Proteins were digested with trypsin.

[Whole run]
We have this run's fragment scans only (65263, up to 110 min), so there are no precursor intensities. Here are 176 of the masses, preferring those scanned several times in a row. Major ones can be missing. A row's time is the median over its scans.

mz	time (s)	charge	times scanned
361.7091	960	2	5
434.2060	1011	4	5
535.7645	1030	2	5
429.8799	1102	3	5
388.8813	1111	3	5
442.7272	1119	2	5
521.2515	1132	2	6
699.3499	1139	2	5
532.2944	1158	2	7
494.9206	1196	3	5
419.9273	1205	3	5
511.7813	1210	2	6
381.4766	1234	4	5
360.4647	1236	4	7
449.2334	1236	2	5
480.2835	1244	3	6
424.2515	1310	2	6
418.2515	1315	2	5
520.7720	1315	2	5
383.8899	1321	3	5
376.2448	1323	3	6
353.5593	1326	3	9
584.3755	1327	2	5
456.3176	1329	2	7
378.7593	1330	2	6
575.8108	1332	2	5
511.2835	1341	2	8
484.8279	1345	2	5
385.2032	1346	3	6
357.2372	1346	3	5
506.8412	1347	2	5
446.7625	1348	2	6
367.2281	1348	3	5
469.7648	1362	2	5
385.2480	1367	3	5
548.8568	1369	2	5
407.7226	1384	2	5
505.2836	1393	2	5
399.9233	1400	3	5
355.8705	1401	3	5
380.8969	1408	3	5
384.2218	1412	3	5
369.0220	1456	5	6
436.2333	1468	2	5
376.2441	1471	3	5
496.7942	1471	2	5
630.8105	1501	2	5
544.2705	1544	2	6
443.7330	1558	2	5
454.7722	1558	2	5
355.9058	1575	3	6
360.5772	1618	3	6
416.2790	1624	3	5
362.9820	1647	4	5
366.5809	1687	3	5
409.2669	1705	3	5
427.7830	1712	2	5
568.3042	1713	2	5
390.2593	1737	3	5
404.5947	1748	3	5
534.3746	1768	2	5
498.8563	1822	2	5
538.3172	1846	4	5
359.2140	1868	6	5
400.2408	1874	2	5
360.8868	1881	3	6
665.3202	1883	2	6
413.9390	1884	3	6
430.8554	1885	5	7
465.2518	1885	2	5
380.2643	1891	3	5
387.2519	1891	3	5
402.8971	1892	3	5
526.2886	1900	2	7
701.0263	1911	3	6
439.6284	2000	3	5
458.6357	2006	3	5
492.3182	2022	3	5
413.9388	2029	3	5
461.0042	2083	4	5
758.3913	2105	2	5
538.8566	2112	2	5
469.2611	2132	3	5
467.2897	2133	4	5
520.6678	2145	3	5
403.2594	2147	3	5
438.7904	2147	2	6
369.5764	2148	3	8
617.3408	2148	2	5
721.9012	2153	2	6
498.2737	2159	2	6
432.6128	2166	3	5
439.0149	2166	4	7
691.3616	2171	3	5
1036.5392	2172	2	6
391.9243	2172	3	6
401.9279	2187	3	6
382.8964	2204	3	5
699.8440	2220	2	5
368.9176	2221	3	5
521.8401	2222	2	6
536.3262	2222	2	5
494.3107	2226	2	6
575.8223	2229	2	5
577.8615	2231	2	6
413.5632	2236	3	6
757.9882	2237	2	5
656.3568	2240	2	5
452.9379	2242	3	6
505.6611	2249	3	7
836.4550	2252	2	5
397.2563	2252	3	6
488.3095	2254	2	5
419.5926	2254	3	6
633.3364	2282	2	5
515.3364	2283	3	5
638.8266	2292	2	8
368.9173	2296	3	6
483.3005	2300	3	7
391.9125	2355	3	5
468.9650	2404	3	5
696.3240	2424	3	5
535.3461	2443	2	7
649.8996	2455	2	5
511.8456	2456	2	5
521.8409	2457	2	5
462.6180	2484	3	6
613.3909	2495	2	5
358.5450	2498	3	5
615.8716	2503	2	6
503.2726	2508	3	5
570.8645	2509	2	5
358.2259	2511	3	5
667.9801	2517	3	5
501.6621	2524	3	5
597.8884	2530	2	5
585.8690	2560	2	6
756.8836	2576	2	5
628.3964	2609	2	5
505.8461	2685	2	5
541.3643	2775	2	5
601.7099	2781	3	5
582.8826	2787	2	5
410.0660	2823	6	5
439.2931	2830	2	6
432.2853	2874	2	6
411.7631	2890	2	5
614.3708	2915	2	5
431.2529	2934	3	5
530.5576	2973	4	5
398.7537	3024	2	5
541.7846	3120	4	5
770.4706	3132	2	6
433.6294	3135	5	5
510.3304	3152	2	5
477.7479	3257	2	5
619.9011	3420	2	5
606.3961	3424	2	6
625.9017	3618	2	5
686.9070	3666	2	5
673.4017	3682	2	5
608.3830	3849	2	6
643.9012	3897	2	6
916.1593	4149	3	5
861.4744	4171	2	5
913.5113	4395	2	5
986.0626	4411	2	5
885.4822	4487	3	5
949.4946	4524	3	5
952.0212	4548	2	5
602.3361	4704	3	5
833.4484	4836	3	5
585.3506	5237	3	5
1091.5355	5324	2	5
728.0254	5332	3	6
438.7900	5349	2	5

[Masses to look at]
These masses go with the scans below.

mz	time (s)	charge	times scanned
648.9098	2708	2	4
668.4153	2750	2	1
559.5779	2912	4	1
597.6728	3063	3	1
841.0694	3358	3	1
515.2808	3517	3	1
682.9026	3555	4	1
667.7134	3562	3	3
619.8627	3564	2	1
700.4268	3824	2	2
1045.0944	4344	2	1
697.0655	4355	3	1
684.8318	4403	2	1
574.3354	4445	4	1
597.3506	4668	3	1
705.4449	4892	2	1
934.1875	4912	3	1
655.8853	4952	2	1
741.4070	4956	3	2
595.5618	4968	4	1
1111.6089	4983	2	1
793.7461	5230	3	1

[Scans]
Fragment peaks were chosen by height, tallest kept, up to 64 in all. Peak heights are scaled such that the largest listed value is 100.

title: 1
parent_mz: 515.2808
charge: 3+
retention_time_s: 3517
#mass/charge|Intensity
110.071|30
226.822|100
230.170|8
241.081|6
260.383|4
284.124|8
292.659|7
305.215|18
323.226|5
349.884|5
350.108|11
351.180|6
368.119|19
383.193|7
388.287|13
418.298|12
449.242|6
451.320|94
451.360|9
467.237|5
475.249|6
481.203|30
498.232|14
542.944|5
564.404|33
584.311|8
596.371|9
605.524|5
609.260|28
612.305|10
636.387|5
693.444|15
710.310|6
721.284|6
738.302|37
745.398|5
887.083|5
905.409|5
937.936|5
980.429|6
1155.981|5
Best candidate: HDDLQELELK[TMTpro], 99%
Fragment annotation:
451.320 y1
738.302 b6
564.404 y2
110.071 imm. H
481.203 b4
609.260 b5
368.119 b3
305.215 cleaved tag
693.444 y3
350.108 b3-H2O
980.429 b8
721.284 b6-NH3
710.310 a6

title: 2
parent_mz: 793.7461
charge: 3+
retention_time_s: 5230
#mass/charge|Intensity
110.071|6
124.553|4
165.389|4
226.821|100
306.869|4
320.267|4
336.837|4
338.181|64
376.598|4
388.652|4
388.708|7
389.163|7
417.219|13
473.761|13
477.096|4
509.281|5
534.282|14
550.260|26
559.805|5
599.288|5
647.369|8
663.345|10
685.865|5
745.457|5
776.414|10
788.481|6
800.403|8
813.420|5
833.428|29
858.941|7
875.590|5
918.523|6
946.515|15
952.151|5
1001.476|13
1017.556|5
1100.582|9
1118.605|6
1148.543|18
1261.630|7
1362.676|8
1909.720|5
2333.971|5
Best candidate: [TMTpro]-NDIEGLATLFSNHIPDYR, 99%
Fragment annotation:
338.181 y2
833.428 b5
550.260 y4
1148.543 y9
946.515 b6
534.282 b2
1001.476 y8
776.414 b4
663.345 y5
1100.582 b8-H2O
1362.676 y11
800.403 y6
647.369 b3
1261.630 y10
858.941 b13²⁺
1118.605 b8
110.071 imm. H
918.523 a6
1017.556 b7

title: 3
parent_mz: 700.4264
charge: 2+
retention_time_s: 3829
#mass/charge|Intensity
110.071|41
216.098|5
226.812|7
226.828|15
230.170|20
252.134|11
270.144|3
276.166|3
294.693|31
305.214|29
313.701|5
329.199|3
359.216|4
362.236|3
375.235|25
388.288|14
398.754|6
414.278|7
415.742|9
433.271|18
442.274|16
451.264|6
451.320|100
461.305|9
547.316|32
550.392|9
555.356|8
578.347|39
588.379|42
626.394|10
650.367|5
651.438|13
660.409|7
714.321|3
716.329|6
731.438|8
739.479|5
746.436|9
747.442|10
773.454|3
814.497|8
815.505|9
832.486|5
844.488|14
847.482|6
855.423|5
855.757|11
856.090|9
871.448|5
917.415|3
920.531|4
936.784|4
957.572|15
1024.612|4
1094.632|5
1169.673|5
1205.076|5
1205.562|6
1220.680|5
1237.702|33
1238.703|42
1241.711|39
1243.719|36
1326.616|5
Best candidate: [TMTpro]-HLAIGIDSLR selected as M+1, 99%
Fragment annotation:
110.071 imm. H
547.316 b8-H2O²⁺
305.214 cleaved tag
375.235 y3
442.274 b1
957.572 y9
844.488 y8
626.394 b3
555.356 b2
414.278 a1
398.754 b5²⁺
739.479 b4
1024.612 b7
773.454 y7

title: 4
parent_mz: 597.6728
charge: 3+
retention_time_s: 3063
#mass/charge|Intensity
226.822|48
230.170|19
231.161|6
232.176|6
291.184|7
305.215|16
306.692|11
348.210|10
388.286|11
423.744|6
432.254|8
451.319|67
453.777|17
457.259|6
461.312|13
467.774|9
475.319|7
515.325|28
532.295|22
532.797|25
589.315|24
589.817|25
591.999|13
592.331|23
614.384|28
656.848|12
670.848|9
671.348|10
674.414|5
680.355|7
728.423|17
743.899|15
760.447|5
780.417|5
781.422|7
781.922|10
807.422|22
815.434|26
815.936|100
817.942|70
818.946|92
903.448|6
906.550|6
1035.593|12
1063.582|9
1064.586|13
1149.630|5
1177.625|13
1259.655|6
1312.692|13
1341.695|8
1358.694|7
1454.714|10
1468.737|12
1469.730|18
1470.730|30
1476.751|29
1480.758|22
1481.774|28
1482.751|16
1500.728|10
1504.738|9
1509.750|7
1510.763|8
Best candidate: [TMTpro]-RAPFSAENYK[TMTpro], 99%
Fragment annotation:
451.319 y1
515.325 b2-NH3
614.384 y2
532.797 b7²⁺+i
589.817 b8²⁺+i
589.315 b8²⁺
592.331 precursor-NH3³⁺+i
532.295 b7²⁺
728.423 y3
305.215 cleaved tag
1312.692 y9-H2O
1177.625 b8
591.999 precursor-NH3³⁺
461.312 b1
656.848 y9-H2O²⁺
1035.593 a7
306.692 b3-NH3²⁺
671.348 b9²⁺+i
670.848 b9²⁺
1063.582 b7
467.774 b6²⁺
432.254 b5²⁺
231.161 b1²⁺
423.744 b5-NH3²⁺
1259.655 y8
1149.630 a8

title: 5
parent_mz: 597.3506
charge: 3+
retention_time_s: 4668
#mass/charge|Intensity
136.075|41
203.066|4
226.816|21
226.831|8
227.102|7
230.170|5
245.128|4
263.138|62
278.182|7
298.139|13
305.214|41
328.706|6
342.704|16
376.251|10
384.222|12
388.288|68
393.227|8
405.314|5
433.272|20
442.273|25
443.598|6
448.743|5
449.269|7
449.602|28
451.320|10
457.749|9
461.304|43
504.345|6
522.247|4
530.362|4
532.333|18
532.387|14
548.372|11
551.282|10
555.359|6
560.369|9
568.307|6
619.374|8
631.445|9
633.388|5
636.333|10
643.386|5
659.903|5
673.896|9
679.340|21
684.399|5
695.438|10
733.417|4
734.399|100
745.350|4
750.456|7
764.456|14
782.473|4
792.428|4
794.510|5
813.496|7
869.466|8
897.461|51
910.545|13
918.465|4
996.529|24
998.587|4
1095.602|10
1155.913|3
Best candidate: [TMTpro]-AGVSDYVVK[TMTpro]PF, 99%
Fragment annotation:
734.399 b5
263.138 y2
897.461 b6
136.075 imm. Y
305.214 cleaved tag
996.529 b7
433.272 b2
532.333 b3
764.456 b9²⁺
1095.602 b8
376.251 b1
695.438 y3
631.445 int(VVK[TMTpro])
619.374 b4
869.466 a6
504.345 a3
794.510 y4
203.066 int(SD)
530.362 int(K[TMTpro]P)
245.128 y2-H2O

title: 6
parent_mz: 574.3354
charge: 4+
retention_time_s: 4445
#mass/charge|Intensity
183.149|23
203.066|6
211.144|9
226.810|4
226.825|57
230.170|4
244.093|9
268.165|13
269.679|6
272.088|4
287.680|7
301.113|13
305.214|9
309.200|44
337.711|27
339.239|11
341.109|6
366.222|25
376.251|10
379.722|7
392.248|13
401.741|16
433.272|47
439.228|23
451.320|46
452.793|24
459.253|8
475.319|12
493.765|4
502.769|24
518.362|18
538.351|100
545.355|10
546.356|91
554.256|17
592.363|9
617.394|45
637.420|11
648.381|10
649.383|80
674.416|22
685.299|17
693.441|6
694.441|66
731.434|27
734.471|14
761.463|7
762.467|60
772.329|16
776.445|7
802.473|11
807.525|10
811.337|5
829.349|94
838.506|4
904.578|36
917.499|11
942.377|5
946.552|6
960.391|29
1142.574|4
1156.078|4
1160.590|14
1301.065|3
Best candidate: [TMTpro]-AGIAGGADSSSVLPIGVSK[TMTpro], 99%
Fragment annotation:
538.351 y2
546.356 b3
694.441 y4
433.272 b2
451.320 y1
617.394 b4
904.578 y6
731.434 b6
452.793 y6²⁺
183.149 int(LP-CO)
674.416 b5
518.362 a3
1160.590 b11-H2O
268.165 int(PIG)
301.113 int(GGAD)
637.420 y3
802.473 b7
917.499 b8
807.525 y5
376.251 b1
244.093 int(GAD)
305.214 cleaved tag
211.144 int(LP)
269.679 y2²⁺
203.066 int(DS)
Likely also present: [TMTpro]-SISGLMGSMDYTR (3+), giving y3 439.228, y4 554.256, b3 592.363, b4 649.383, y5 685.299, b5 762.467, y6 772.329, y7 829.349, y8 960.391

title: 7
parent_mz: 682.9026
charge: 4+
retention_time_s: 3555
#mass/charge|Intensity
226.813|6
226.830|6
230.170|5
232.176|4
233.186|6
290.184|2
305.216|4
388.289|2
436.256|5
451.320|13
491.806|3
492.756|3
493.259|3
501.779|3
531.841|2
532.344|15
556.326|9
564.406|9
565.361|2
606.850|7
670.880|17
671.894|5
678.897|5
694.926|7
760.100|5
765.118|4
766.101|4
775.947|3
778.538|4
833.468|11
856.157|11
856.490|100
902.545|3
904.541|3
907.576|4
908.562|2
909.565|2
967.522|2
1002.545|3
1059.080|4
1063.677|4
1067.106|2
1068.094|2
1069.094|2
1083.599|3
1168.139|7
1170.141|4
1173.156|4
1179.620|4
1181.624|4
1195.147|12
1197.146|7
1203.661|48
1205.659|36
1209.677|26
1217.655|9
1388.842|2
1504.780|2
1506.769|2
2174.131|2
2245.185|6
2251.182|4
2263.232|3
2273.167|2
Best candidate: [TMTpro]-MNK[TMTpro]ETQPIDRETLLK[TMTpro], 99%
Fragment annotation:
670.880 b6²⁺
532.344 y6²⁺
451.320 y1
833.468 b9²⁺
556.326 b4²⁺
564.406 y2
606.850 b5²⁺
694.926 y9²⁺
436.256 b1
760.100 b14³⁺
305.216 cleaved tag
778.538 y4
1063.677 y6
907.576 y5
765.118 y14³⁺
775.947 b8²⁺
491.806 b3²⁺
967.522 b11-NH3²⁺
1388.842 y9

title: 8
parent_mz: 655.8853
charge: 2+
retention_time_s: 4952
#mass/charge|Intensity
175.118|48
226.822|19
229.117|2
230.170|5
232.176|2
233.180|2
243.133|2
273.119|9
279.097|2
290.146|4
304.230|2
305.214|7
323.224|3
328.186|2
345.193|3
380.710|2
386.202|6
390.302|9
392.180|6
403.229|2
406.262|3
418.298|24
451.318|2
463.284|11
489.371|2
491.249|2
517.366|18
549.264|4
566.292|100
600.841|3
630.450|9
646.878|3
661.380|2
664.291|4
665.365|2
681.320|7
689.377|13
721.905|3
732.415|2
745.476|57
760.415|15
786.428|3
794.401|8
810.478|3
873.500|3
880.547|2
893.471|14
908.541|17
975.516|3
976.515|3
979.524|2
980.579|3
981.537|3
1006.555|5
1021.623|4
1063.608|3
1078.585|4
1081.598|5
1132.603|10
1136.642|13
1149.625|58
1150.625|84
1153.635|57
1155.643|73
Best candidate: [TMTpro]-LVLDYLDR, 99%
Fragment annotation:
566.292 y4
745.476 b4
175.118 y1
418.298 b1
517.366 b2
908.541 b5
893.471 y7
1136.642 b7
630.450 b3
273.119 y2-NH3
390.302 a1
794.401 y6
681.320 y5
305.214 cleaved tag
386.202 y3-NH3
392.180 int(LDY)
664.291 y5-NH3
549.264 y4-NH3
290.146 y2
1021.623 b6
646.878 precursor-H2O²⁺
880.547 a5
229.117 int(LD)
403.229 y3
328.186 int(VLD)
489.371 a2
279.097 int(DY)
491.249 int(VLDY)

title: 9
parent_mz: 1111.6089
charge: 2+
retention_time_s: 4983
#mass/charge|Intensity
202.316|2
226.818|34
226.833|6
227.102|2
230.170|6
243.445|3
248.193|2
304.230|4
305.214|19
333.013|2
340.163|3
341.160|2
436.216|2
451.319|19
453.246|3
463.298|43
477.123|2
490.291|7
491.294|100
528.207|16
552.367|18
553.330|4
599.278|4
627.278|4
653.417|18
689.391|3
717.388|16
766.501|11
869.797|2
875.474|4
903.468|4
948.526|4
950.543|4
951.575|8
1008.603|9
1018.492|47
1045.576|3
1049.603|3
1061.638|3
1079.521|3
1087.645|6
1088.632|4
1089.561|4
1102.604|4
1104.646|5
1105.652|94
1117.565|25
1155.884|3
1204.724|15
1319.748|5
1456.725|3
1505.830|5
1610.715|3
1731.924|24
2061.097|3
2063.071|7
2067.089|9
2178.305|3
Best candidate: [TMTpro]-WPEWDVPGGQLTTK[TMTpro], 99%
Fragment annotation:
491.294 b1
1105.652 y8
1018.492 b5
463.298 a1
1117.565 b6
1731.924 y13
305.214 cleaved tag
451.319 y1
552.367 y2
653.417 y3
528.207 int(PEWD)
717.388 b3
1204.724 y9
766.501 y4
1008.603 y7
951.575 y6
1087.645 y8-H2O
1505.830 y11
1319.748 y10
903.468 b4
627.278 int(PEWDV)
875.474 a4
1088.632 y8-NH3
553.330 y8²⁺
1102.604 precursor-H2O²⁺
1456.725 b10
689.391 a3
453.246 int(PGGQL)
340.163 int(PGGQ)
227.102 int(PE)

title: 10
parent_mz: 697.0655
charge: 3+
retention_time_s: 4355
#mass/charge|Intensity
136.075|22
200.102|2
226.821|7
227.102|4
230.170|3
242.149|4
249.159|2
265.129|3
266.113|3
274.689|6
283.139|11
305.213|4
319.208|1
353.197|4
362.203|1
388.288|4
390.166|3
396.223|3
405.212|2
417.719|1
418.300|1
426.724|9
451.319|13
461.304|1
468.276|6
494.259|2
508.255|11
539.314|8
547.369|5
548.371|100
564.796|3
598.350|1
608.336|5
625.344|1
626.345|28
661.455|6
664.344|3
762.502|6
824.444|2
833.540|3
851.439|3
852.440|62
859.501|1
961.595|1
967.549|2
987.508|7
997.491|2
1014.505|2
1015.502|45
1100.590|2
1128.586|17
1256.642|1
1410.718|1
Best candidate: [TMTpro]-YASPEYIQATLPK[TMTpro], 99%
Fragment annotation:
548.371 y2
852.440 b5
1015.502 b6
626.345 b3
136.075 imm. Y
1128.586 b7
451.319 y1
539.314 b2
987.508 a6
274.689 y2²⁺
762.502 y4
661.455 y3
468.276 b1
608.336 b3-H2O
242.149 int(IQ)
227.102 int(PE)
305.213 cleaved tag
833.540 y5
390.166 int(PEY)
200.102 int(QA)
824.444 a5
1100.590 a7
997.491 b6-H2O
405.212 int(YIQ)
598.350 a3
1256.642 b8
961.595 y6
1410.718 b10-H2O

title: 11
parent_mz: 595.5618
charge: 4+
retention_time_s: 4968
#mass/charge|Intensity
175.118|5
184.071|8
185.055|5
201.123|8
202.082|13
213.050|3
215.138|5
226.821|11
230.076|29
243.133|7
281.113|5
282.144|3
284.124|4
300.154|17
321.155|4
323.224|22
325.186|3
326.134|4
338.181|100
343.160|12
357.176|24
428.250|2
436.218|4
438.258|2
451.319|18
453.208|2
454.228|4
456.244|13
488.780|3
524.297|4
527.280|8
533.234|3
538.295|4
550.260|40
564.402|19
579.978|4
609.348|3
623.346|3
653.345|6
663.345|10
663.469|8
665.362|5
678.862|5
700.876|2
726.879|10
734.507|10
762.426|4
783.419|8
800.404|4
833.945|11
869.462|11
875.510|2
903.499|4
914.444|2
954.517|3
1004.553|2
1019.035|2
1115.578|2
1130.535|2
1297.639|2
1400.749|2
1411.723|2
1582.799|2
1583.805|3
The same neutral mass as scan 2, in a different charge state, but 4 min earlier. Shared peaks include that scan's y2, y4, y5 and y6.
Best candidate: [TMTpro]-NDIEGLATLFSNHIPDYR, 90%
Fragment annotation:
338.181 y2
550.260 y4
300.154 int(IEG)
663.345 y5
175.118 y1
321.155 y2-NH3
800.404 y6
533.234 y4-NH3
282.144 int(IEG-H2O)
914.444 y7
1130.535 y9-H2O
453.208 y3

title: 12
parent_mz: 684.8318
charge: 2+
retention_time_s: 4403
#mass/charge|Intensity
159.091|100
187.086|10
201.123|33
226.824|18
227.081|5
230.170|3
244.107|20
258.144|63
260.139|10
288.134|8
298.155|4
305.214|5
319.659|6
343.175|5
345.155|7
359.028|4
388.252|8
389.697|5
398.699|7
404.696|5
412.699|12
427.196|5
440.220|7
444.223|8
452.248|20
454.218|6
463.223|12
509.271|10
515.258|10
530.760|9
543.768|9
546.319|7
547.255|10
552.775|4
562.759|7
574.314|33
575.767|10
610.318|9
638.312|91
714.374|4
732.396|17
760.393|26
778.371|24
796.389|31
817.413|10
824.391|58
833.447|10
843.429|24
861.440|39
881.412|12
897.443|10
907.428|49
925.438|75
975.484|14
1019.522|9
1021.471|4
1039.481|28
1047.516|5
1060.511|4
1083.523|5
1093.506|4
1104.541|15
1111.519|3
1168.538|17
Best candidate: no confident match

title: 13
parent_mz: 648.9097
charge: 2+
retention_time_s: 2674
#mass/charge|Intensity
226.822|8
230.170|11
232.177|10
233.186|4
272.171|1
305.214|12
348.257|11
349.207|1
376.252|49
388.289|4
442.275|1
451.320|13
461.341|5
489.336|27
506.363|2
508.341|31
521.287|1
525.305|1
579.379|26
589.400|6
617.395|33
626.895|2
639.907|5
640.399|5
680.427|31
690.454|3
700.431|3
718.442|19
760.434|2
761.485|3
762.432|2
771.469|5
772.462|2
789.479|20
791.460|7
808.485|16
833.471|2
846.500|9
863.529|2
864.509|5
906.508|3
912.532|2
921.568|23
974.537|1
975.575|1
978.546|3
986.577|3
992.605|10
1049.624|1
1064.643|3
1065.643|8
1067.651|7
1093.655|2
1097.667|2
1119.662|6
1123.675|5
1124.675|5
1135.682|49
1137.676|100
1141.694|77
Best candidate: [TMTpro]-ALQTAGK[TMTpro], 99%
Fragment annotation:
376.252 b1
617.395 b3
508.341 y2
680.427 y4
489.336 b2
579.379 y3
921.568 y6
789.479 b5
718.442 b4
808.485 y5
451.320 y1
305.214 cleaved tag
348.257 a1
846.500 b6
791.460 y5-NH3
589.400 a3
461.341 a2
639.907 precursor-H2O²⁺
640.399 precursor-NH3²⁺
771.469 b5-H2O
700.431 b4-H2O
761.485 a5

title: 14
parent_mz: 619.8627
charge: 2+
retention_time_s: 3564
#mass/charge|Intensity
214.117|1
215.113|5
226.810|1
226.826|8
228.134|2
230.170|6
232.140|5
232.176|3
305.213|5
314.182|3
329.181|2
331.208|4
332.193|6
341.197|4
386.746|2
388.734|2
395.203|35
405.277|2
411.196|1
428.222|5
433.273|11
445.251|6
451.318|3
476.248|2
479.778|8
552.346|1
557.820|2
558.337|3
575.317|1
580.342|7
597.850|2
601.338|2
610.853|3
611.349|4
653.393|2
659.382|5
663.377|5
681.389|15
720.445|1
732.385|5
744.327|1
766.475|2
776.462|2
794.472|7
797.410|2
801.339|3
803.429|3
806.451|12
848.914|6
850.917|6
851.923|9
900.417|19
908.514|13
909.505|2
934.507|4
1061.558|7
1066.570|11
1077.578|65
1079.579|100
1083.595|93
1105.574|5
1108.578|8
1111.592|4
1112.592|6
Best candidate: [TMTpro]-QFTINVGR, 99%
Fragment annotation:
681.389 b3
908.514 b5
806.451 y7
433.273 b1
794.472 b4
580.342 b2
445.251 y4
232.140 y2
215.113 y2-NH3
659.382 y6
663.377 b3-H2O
428.222 y4-NH3
305.213 cleaved tag
611.349 precursor-NH3²⁺
331.208 y3
610.853 precursor-H2O²⁺
558.337 y5
314.182 y3-NH3
776.462 b4-H2O
329.181 int(TIN)
405.277 a1
766.475 a4
476.248 int(FTIN)
653.393 a3
552.346 a2

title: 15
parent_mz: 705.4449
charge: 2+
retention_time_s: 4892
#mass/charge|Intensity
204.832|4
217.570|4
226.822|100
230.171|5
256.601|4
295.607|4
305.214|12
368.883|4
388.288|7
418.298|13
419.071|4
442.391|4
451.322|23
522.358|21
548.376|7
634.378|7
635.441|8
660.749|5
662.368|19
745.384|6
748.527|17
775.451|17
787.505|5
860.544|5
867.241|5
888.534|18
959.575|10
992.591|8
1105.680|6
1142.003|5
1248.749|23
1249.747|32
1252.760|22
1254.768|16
Best candidate: [TMTpro]-LEDLLAK[TMTpro], 98%
Fragment annotation:
451.322 y1
522.358 y2
662.368 b3
888.534 b5
775.451 b4
748.527 y4
418.298 b1
305.214 cleaved tag
959.575 b6
635.441 y3
992.591 y6
634.378 a3
860.544 a5

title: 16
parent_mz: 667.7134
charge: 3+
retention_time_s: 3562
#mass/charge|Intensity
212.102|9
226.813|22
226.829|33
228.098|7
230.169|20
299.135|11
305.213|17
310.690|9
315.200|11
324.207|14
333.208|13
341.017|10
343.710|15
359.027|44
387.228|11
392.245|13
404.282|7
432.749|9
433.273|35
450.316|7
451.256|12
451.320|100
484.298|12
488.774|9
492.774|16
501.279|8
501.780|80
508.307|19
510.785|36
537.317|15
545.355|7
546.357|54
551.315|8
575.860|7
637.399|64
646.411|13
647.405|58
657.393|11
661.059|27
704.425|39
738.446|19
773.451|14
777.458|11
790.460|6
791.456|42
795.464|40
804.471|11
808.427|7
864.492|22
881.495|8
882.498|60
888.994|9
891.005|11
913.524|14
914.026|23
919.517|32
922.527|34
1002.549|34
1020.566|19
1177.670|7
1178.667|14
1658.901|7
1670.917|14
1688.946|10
Best candidate: [TMTpro]-QITGSQTVSGTWK[TMTpro], 99%
Fragment annotation:
451.320 y1
637.399 y2
882.498 y5
647.405 b3
546.357 b2
791.456 b5
795.464 y4
704.425 b4
433.273 b1
1002.549 b7-H2O
919.517 b6
864.492 y5-H2O
1020.566 b7
738.446 y3
305.213 cleaved tag
773.451 b5-H2O
777.458 y4-H2O
310.690 y2-NH3²⁺
432.749 y5-H2O²⁺

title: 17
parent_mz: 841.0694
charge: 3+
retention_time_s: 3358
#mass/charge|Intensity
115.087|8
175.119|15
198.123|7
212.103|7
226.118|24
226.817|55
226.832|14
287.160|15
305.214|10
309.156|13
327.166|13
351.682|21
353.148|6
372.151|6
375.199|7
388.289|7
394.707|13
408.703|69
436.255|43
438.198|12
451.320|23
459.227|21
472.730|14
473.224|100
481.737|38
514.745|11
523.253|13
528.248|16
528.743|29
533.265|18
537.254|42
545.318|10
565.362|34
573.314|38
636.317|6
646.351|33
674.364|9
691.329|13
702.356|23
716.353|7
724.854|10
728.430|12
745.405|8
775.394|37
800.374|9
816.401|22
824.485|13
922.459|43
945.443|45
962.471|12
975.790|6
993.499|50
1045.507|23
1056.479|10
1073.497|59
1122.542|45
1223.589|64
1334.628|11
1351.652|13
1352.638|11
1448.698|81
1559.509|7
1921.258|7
Best candidate: [TMTpro]-MHENQ[Deamidated]QPQTEAFELSAAER, 98%
Fragment annotation:
473.224 b5²⁺
1448.698 y13
408.703 b4²⁺
1223.589 y11
1073.497 b6
993.499 y9
1122.542 y10
945.443 b5
436.255 b1
922.459 y8
537.254 b6²⁺
573.314 b2
775.394 y7
646.351 y6
528.743 b6-NH3²⁺
226.118 int(QP)
1045.507 a6
702.356 b3
816.401 b4
351.682 b3²⁺
533.265 y5
528.248 b6-H2O²⁺
175.119 y1
287.160 b2²⁺
327.166 int(PQT)
1351.652 y12
309.156 int(PQT-H2O)
691.329 b9-H2O²⁺
1334.628 y12-NH3
545.318 a2
305.214 cleaved tag
724.854 y13²⁺
1056.479 b6-NH3
674.364 a3
800.374 b11²⁺
375.199 y3
198.123 int(QP-CO)
372.151 int(NQ[Deamidated]Q)

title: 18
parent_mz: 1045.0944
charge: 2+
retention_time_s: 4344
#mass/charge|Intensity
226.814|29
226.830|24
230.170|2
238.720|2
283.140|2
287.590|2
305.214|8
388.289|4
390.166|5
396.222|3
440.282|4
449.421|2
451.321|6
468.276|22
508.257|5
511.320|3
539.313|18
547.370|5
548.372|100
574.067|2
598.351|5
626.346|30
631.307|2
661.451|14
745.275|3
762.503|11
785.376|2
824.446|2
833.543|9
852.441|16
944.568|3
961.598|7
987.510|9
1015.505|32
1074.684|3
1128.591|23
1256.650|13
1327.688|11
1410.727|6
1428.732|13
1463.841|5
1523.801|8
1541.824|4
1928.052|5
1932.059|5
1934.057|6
The same neutral mass as scan 10, in a different charge state and at about the same time. The peaks in common include that scan's b7, b8, y1, y2, y3, y4, y5 and y6.
Best candidate: [TMTpro]-YASPEYIQATLPK[TMTpro], 99%
Fragment annotation:
548.372 y2
1015.505 b6
626.346 b3
1128.591 b7
468.276 b1
539.313 b2
852.441 b5
661.451 y3
1256.650 b8
1428.732 b10
1327.688 b9
762.503 y4
833.543 y5
987.510 a6
305.214 cleaved tag
1523.801 b11-H2O
961.598 y6
451.321 y1
1410.727 b10-H2O
598.351 a3
390.166 int(PEY)
1463.841 y10
440.282 a1
1541.824 b11
1074.684 y7
944.568 y6-NH3
511.320 a2
631.307 int(PEYIQ)
824.446 a5

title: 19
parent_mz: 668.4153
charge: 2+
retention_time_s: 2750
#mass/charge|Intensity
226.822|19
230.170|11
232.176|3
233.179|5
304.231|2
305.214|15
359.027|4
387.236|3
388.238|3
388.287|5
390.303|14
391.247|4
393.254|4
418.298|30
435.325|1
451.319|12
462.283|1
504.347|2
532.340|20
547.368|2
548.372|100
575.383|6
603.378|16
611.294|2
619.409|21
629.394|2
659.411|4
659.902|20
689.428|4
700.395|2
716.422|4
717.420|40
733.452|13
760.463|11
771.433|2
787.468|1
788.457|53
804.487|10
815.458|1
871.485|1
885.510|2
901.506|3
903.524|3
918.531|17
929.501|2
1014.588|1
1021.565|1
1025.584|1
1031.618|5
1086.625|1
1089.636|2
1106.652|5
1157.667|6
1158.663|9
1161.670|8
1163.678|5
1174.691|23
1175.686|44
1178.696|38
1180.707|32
Best candidate: [TMTpro]-LNANAPK[TMTpro], 99%
Fragment annotation:
548.372 y2
788.457 b5
717.420 b4
418.298 b1
619.409 y3
659.902 precursor-NH3²⁺
532.340 b2
918.531 y6
603.378 b3
305.214 cleaved tag
390.303 a1
733.452 y4
451.319 y1
760.463 a5
804.487 y5
575.383 a3
689.428 a4
716.422 y4-NH3
659.411 precursor-H2O²⁺
901.506 y6-NH3
700.395 b4-NH3
771.433 b5-NH3
885.510 b6
504.347 a2
787.468 y5-NH3

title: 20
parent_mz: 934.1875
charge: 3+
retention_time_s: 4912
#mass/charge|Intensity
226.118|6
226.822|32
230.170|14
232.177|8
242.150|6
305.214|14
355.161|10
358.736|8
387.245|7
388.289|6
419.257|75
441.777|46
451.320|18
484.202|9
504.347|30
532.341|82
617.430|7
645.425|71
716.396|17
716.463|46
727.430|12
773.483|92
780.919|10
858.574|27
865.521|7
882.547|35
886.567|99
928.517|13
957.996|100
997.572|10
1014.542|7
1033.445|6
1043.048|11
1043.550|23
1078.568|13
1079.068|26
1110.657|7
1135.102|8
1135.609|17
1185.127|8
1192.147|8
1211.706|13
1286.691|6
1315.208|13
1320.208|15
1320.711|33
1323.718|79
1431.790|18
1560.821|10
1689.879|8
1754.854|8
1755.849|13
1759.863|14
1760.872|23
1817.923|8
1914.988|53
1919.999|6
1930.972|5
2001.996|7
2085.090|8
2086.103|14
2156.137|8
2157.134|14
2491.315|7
Best candidate: [TMTpro]-NIIAGLPGAEEGYTLDQFRK[TMTpro], 99%
Fragment annotation:
957.996 y14²⁺
886.567 b6
773.483 b5
532.341 b2
419.257 b1
645.425 b3
1914.988 y14
716.463 b4
441.777 y4²⁺
882.547 y4
504.347 a2
858.574 a6
1079.068 y17²⁺+i
1043.550 y16²⁺+i
1431.790 y9
451.320 y1
1135.609 y18²⁺+i
716.396 y9²⁺
305.214 cleaved tag
2086.103 y16+i
2157.134 y17+i
1078.568 y17²⁺
928.517 precursor-NH3³⁺
1211.706 y7
1043.048 y16²⁺
780.919 y10²⁺
997.572 y5
1560.821 y10
355.161 int(PGAE)
484.202 int(PGAEE)
1135.102 y18²⁺
2156.137 y17
2085.090 y16
1689.879 y11
1817.923 y13
1014.542 y15²⁺
1110.657 y6
617.430 a3
865.521 y4-NH3
242.150 int(IAG)
226.118 int(PGA)

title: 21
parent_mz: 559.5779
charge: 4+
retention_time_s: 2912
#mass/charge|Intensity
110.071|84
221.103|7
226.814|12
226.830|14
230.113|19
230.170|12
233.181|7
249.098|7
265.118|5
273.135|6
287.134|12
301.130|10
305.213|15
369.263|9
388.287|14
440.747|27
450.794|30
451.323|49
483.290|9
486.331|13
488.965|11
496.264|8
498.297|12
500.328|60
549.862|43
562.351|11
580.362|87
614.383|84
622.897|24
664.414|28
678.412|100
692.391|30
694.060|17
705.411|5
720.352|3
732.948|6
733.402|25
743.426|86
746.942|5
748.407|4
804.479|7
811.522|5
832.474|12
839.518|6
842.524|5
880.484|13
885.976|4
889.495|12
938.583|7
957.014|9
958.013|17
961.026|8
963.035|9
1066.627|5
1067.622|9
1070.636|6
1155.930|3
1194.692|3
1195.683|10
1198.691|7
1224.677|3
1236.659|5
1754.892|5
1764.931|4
Best candidate: [TMTpro]-K[TMTpro]YVVEQHYEK[TMTpro], 99%
Fragment annotation:
678.412 b6²⁺
580.362 y2
743.426 y3
614.383 b5²⁺
110.071 imm. H
500.328 b3²⁺
451.323 y1
549.862 b4²⁺
450.794 b2²⁺
440.747 y4²⁺
305.213 cleaved tag
880.484 y4
498.297 b7³⁺
562.351 y2-H2O
301.130 int(HY)
369.263 b1²⁺
496.264 y5-NH3²⁺
273.135 int(HY-CO)
746.942 b7²⁺
1236.659 y7

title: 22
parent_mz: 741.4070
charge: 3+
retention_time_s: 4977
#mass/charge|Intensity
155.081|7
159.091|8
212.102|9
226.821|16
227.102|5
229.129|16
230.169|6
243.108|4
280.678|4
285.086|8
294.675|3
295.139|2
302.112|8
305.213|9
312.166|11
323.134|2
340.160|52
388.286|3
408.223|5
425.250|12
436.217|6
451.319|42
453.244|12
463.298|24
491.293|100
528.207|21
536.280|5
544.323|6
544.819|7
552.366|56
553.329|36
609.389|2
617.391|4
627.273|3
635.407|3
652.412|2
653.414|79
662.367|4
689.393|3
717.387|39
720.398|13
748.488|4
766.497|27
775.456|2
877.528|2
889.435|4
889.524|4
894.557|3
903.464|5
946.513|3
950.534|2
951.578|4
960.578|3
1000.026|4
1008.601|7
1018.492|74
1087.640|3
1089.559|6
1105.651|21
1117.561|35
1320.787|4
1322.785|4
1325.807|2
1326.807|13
Same neutral mass as scan 9, at another charge and at about the same time. The peaks in common include that scan's y1, y2, y3, y4, y6, y7, y8 and y8²⁺.
Best candidate: [TMTpro]-WPEWDVPGGQLTTK[TMTpro], 99%
Fragment annotation:
491.293 b1
653.414 y3
1018.492 b5
552.366 y2
340.160 int(PGGQ)
451.319 y1
717.387 b3
553.329 y8²⁺
1117.561 b6
766.497 y4
463.298 a1
1105.651 y8
528.207 int(PEWD)
453.244 int(PGGQL)
305.213 cleaved tag
212.102 int(PGG)
302.112 int(WD)
159.091 imm. W
1008.601 y7
155.081 int(PG)
544.819 y8-NH3²⁺
544.323 y8-H2O²⁺
1089.559 a6
903.464 b4
227.102 int(PE)
243.108 int(GGQ)
951.578 y6
748.488 y4-H2O
635.407 y3-H2O
627.273 int(PEWDV)
1087.640 y8-H2O
689.393 a3
894.557 y5
877.528 y5-NH3

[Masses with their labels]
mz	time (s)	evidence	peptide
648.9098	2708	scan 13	[TMTpro]-ALQTAGK[TMTpro]
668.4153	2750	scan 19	[TMTpro]-LNANAPK[TMTpro]
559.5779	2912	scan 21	[TMTpro]-K[TMTpro]YVVEQHYEK[TMTpro]
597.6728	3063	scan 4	[TMTpro]-RAPFSAENYK[TMTpro]
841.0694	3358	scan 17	[TMTpro]-MHENQ[Deamidated]QPQTEAFELSAAER
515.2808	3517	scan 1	HDDLQELELK[TMTpro]
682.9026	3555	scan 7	[TMTpro]-MNK[TMTpro]ETQPIDRETLLK[TMTpro]
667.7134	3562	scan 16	[TMTpro]-QITGSQTVSGTWK[TMTpro]
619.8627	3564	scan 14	[TMTpro]-QFTINVGR
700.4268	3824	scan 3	[TMTpro]-HLAIGIDSLR selected as M+1
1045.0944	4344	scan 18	[TMTpro]-YASPEYIQATLPK[TMTpro]
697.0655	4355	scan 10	[TMTpro]-YASPEYIQATLPK[TMTpro]
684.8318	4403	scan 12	not assigned
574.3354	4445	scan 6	[TMTpro]-AGIAGGADSSSVLPIGVSK[TMTpro]
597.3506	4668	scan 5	[TMTpro]-AGVSDYVVK[TMTpro]PF
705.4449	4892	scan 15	[TMTpro]-LEDLLAK[TMTpro]
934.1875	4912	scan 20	[TMTpro]-NIIAGLPGAEEGYTLDQFRK[TMTpro]
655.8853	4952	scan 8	[TMTpro]-LVLDYLDR
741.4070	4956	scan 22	[TMTpro]-WPEWDVPGGQLTTK[TMTpro]
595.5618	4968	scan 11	[TMTpro]-NDIEGLATLFSNHIPDYR
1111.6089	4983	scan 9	[TMTpro]-WPEWDVPGGQLTTK[TMTpro]
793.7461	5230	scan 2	[TMTpro]-NDIEGLATLFSNHIPDYR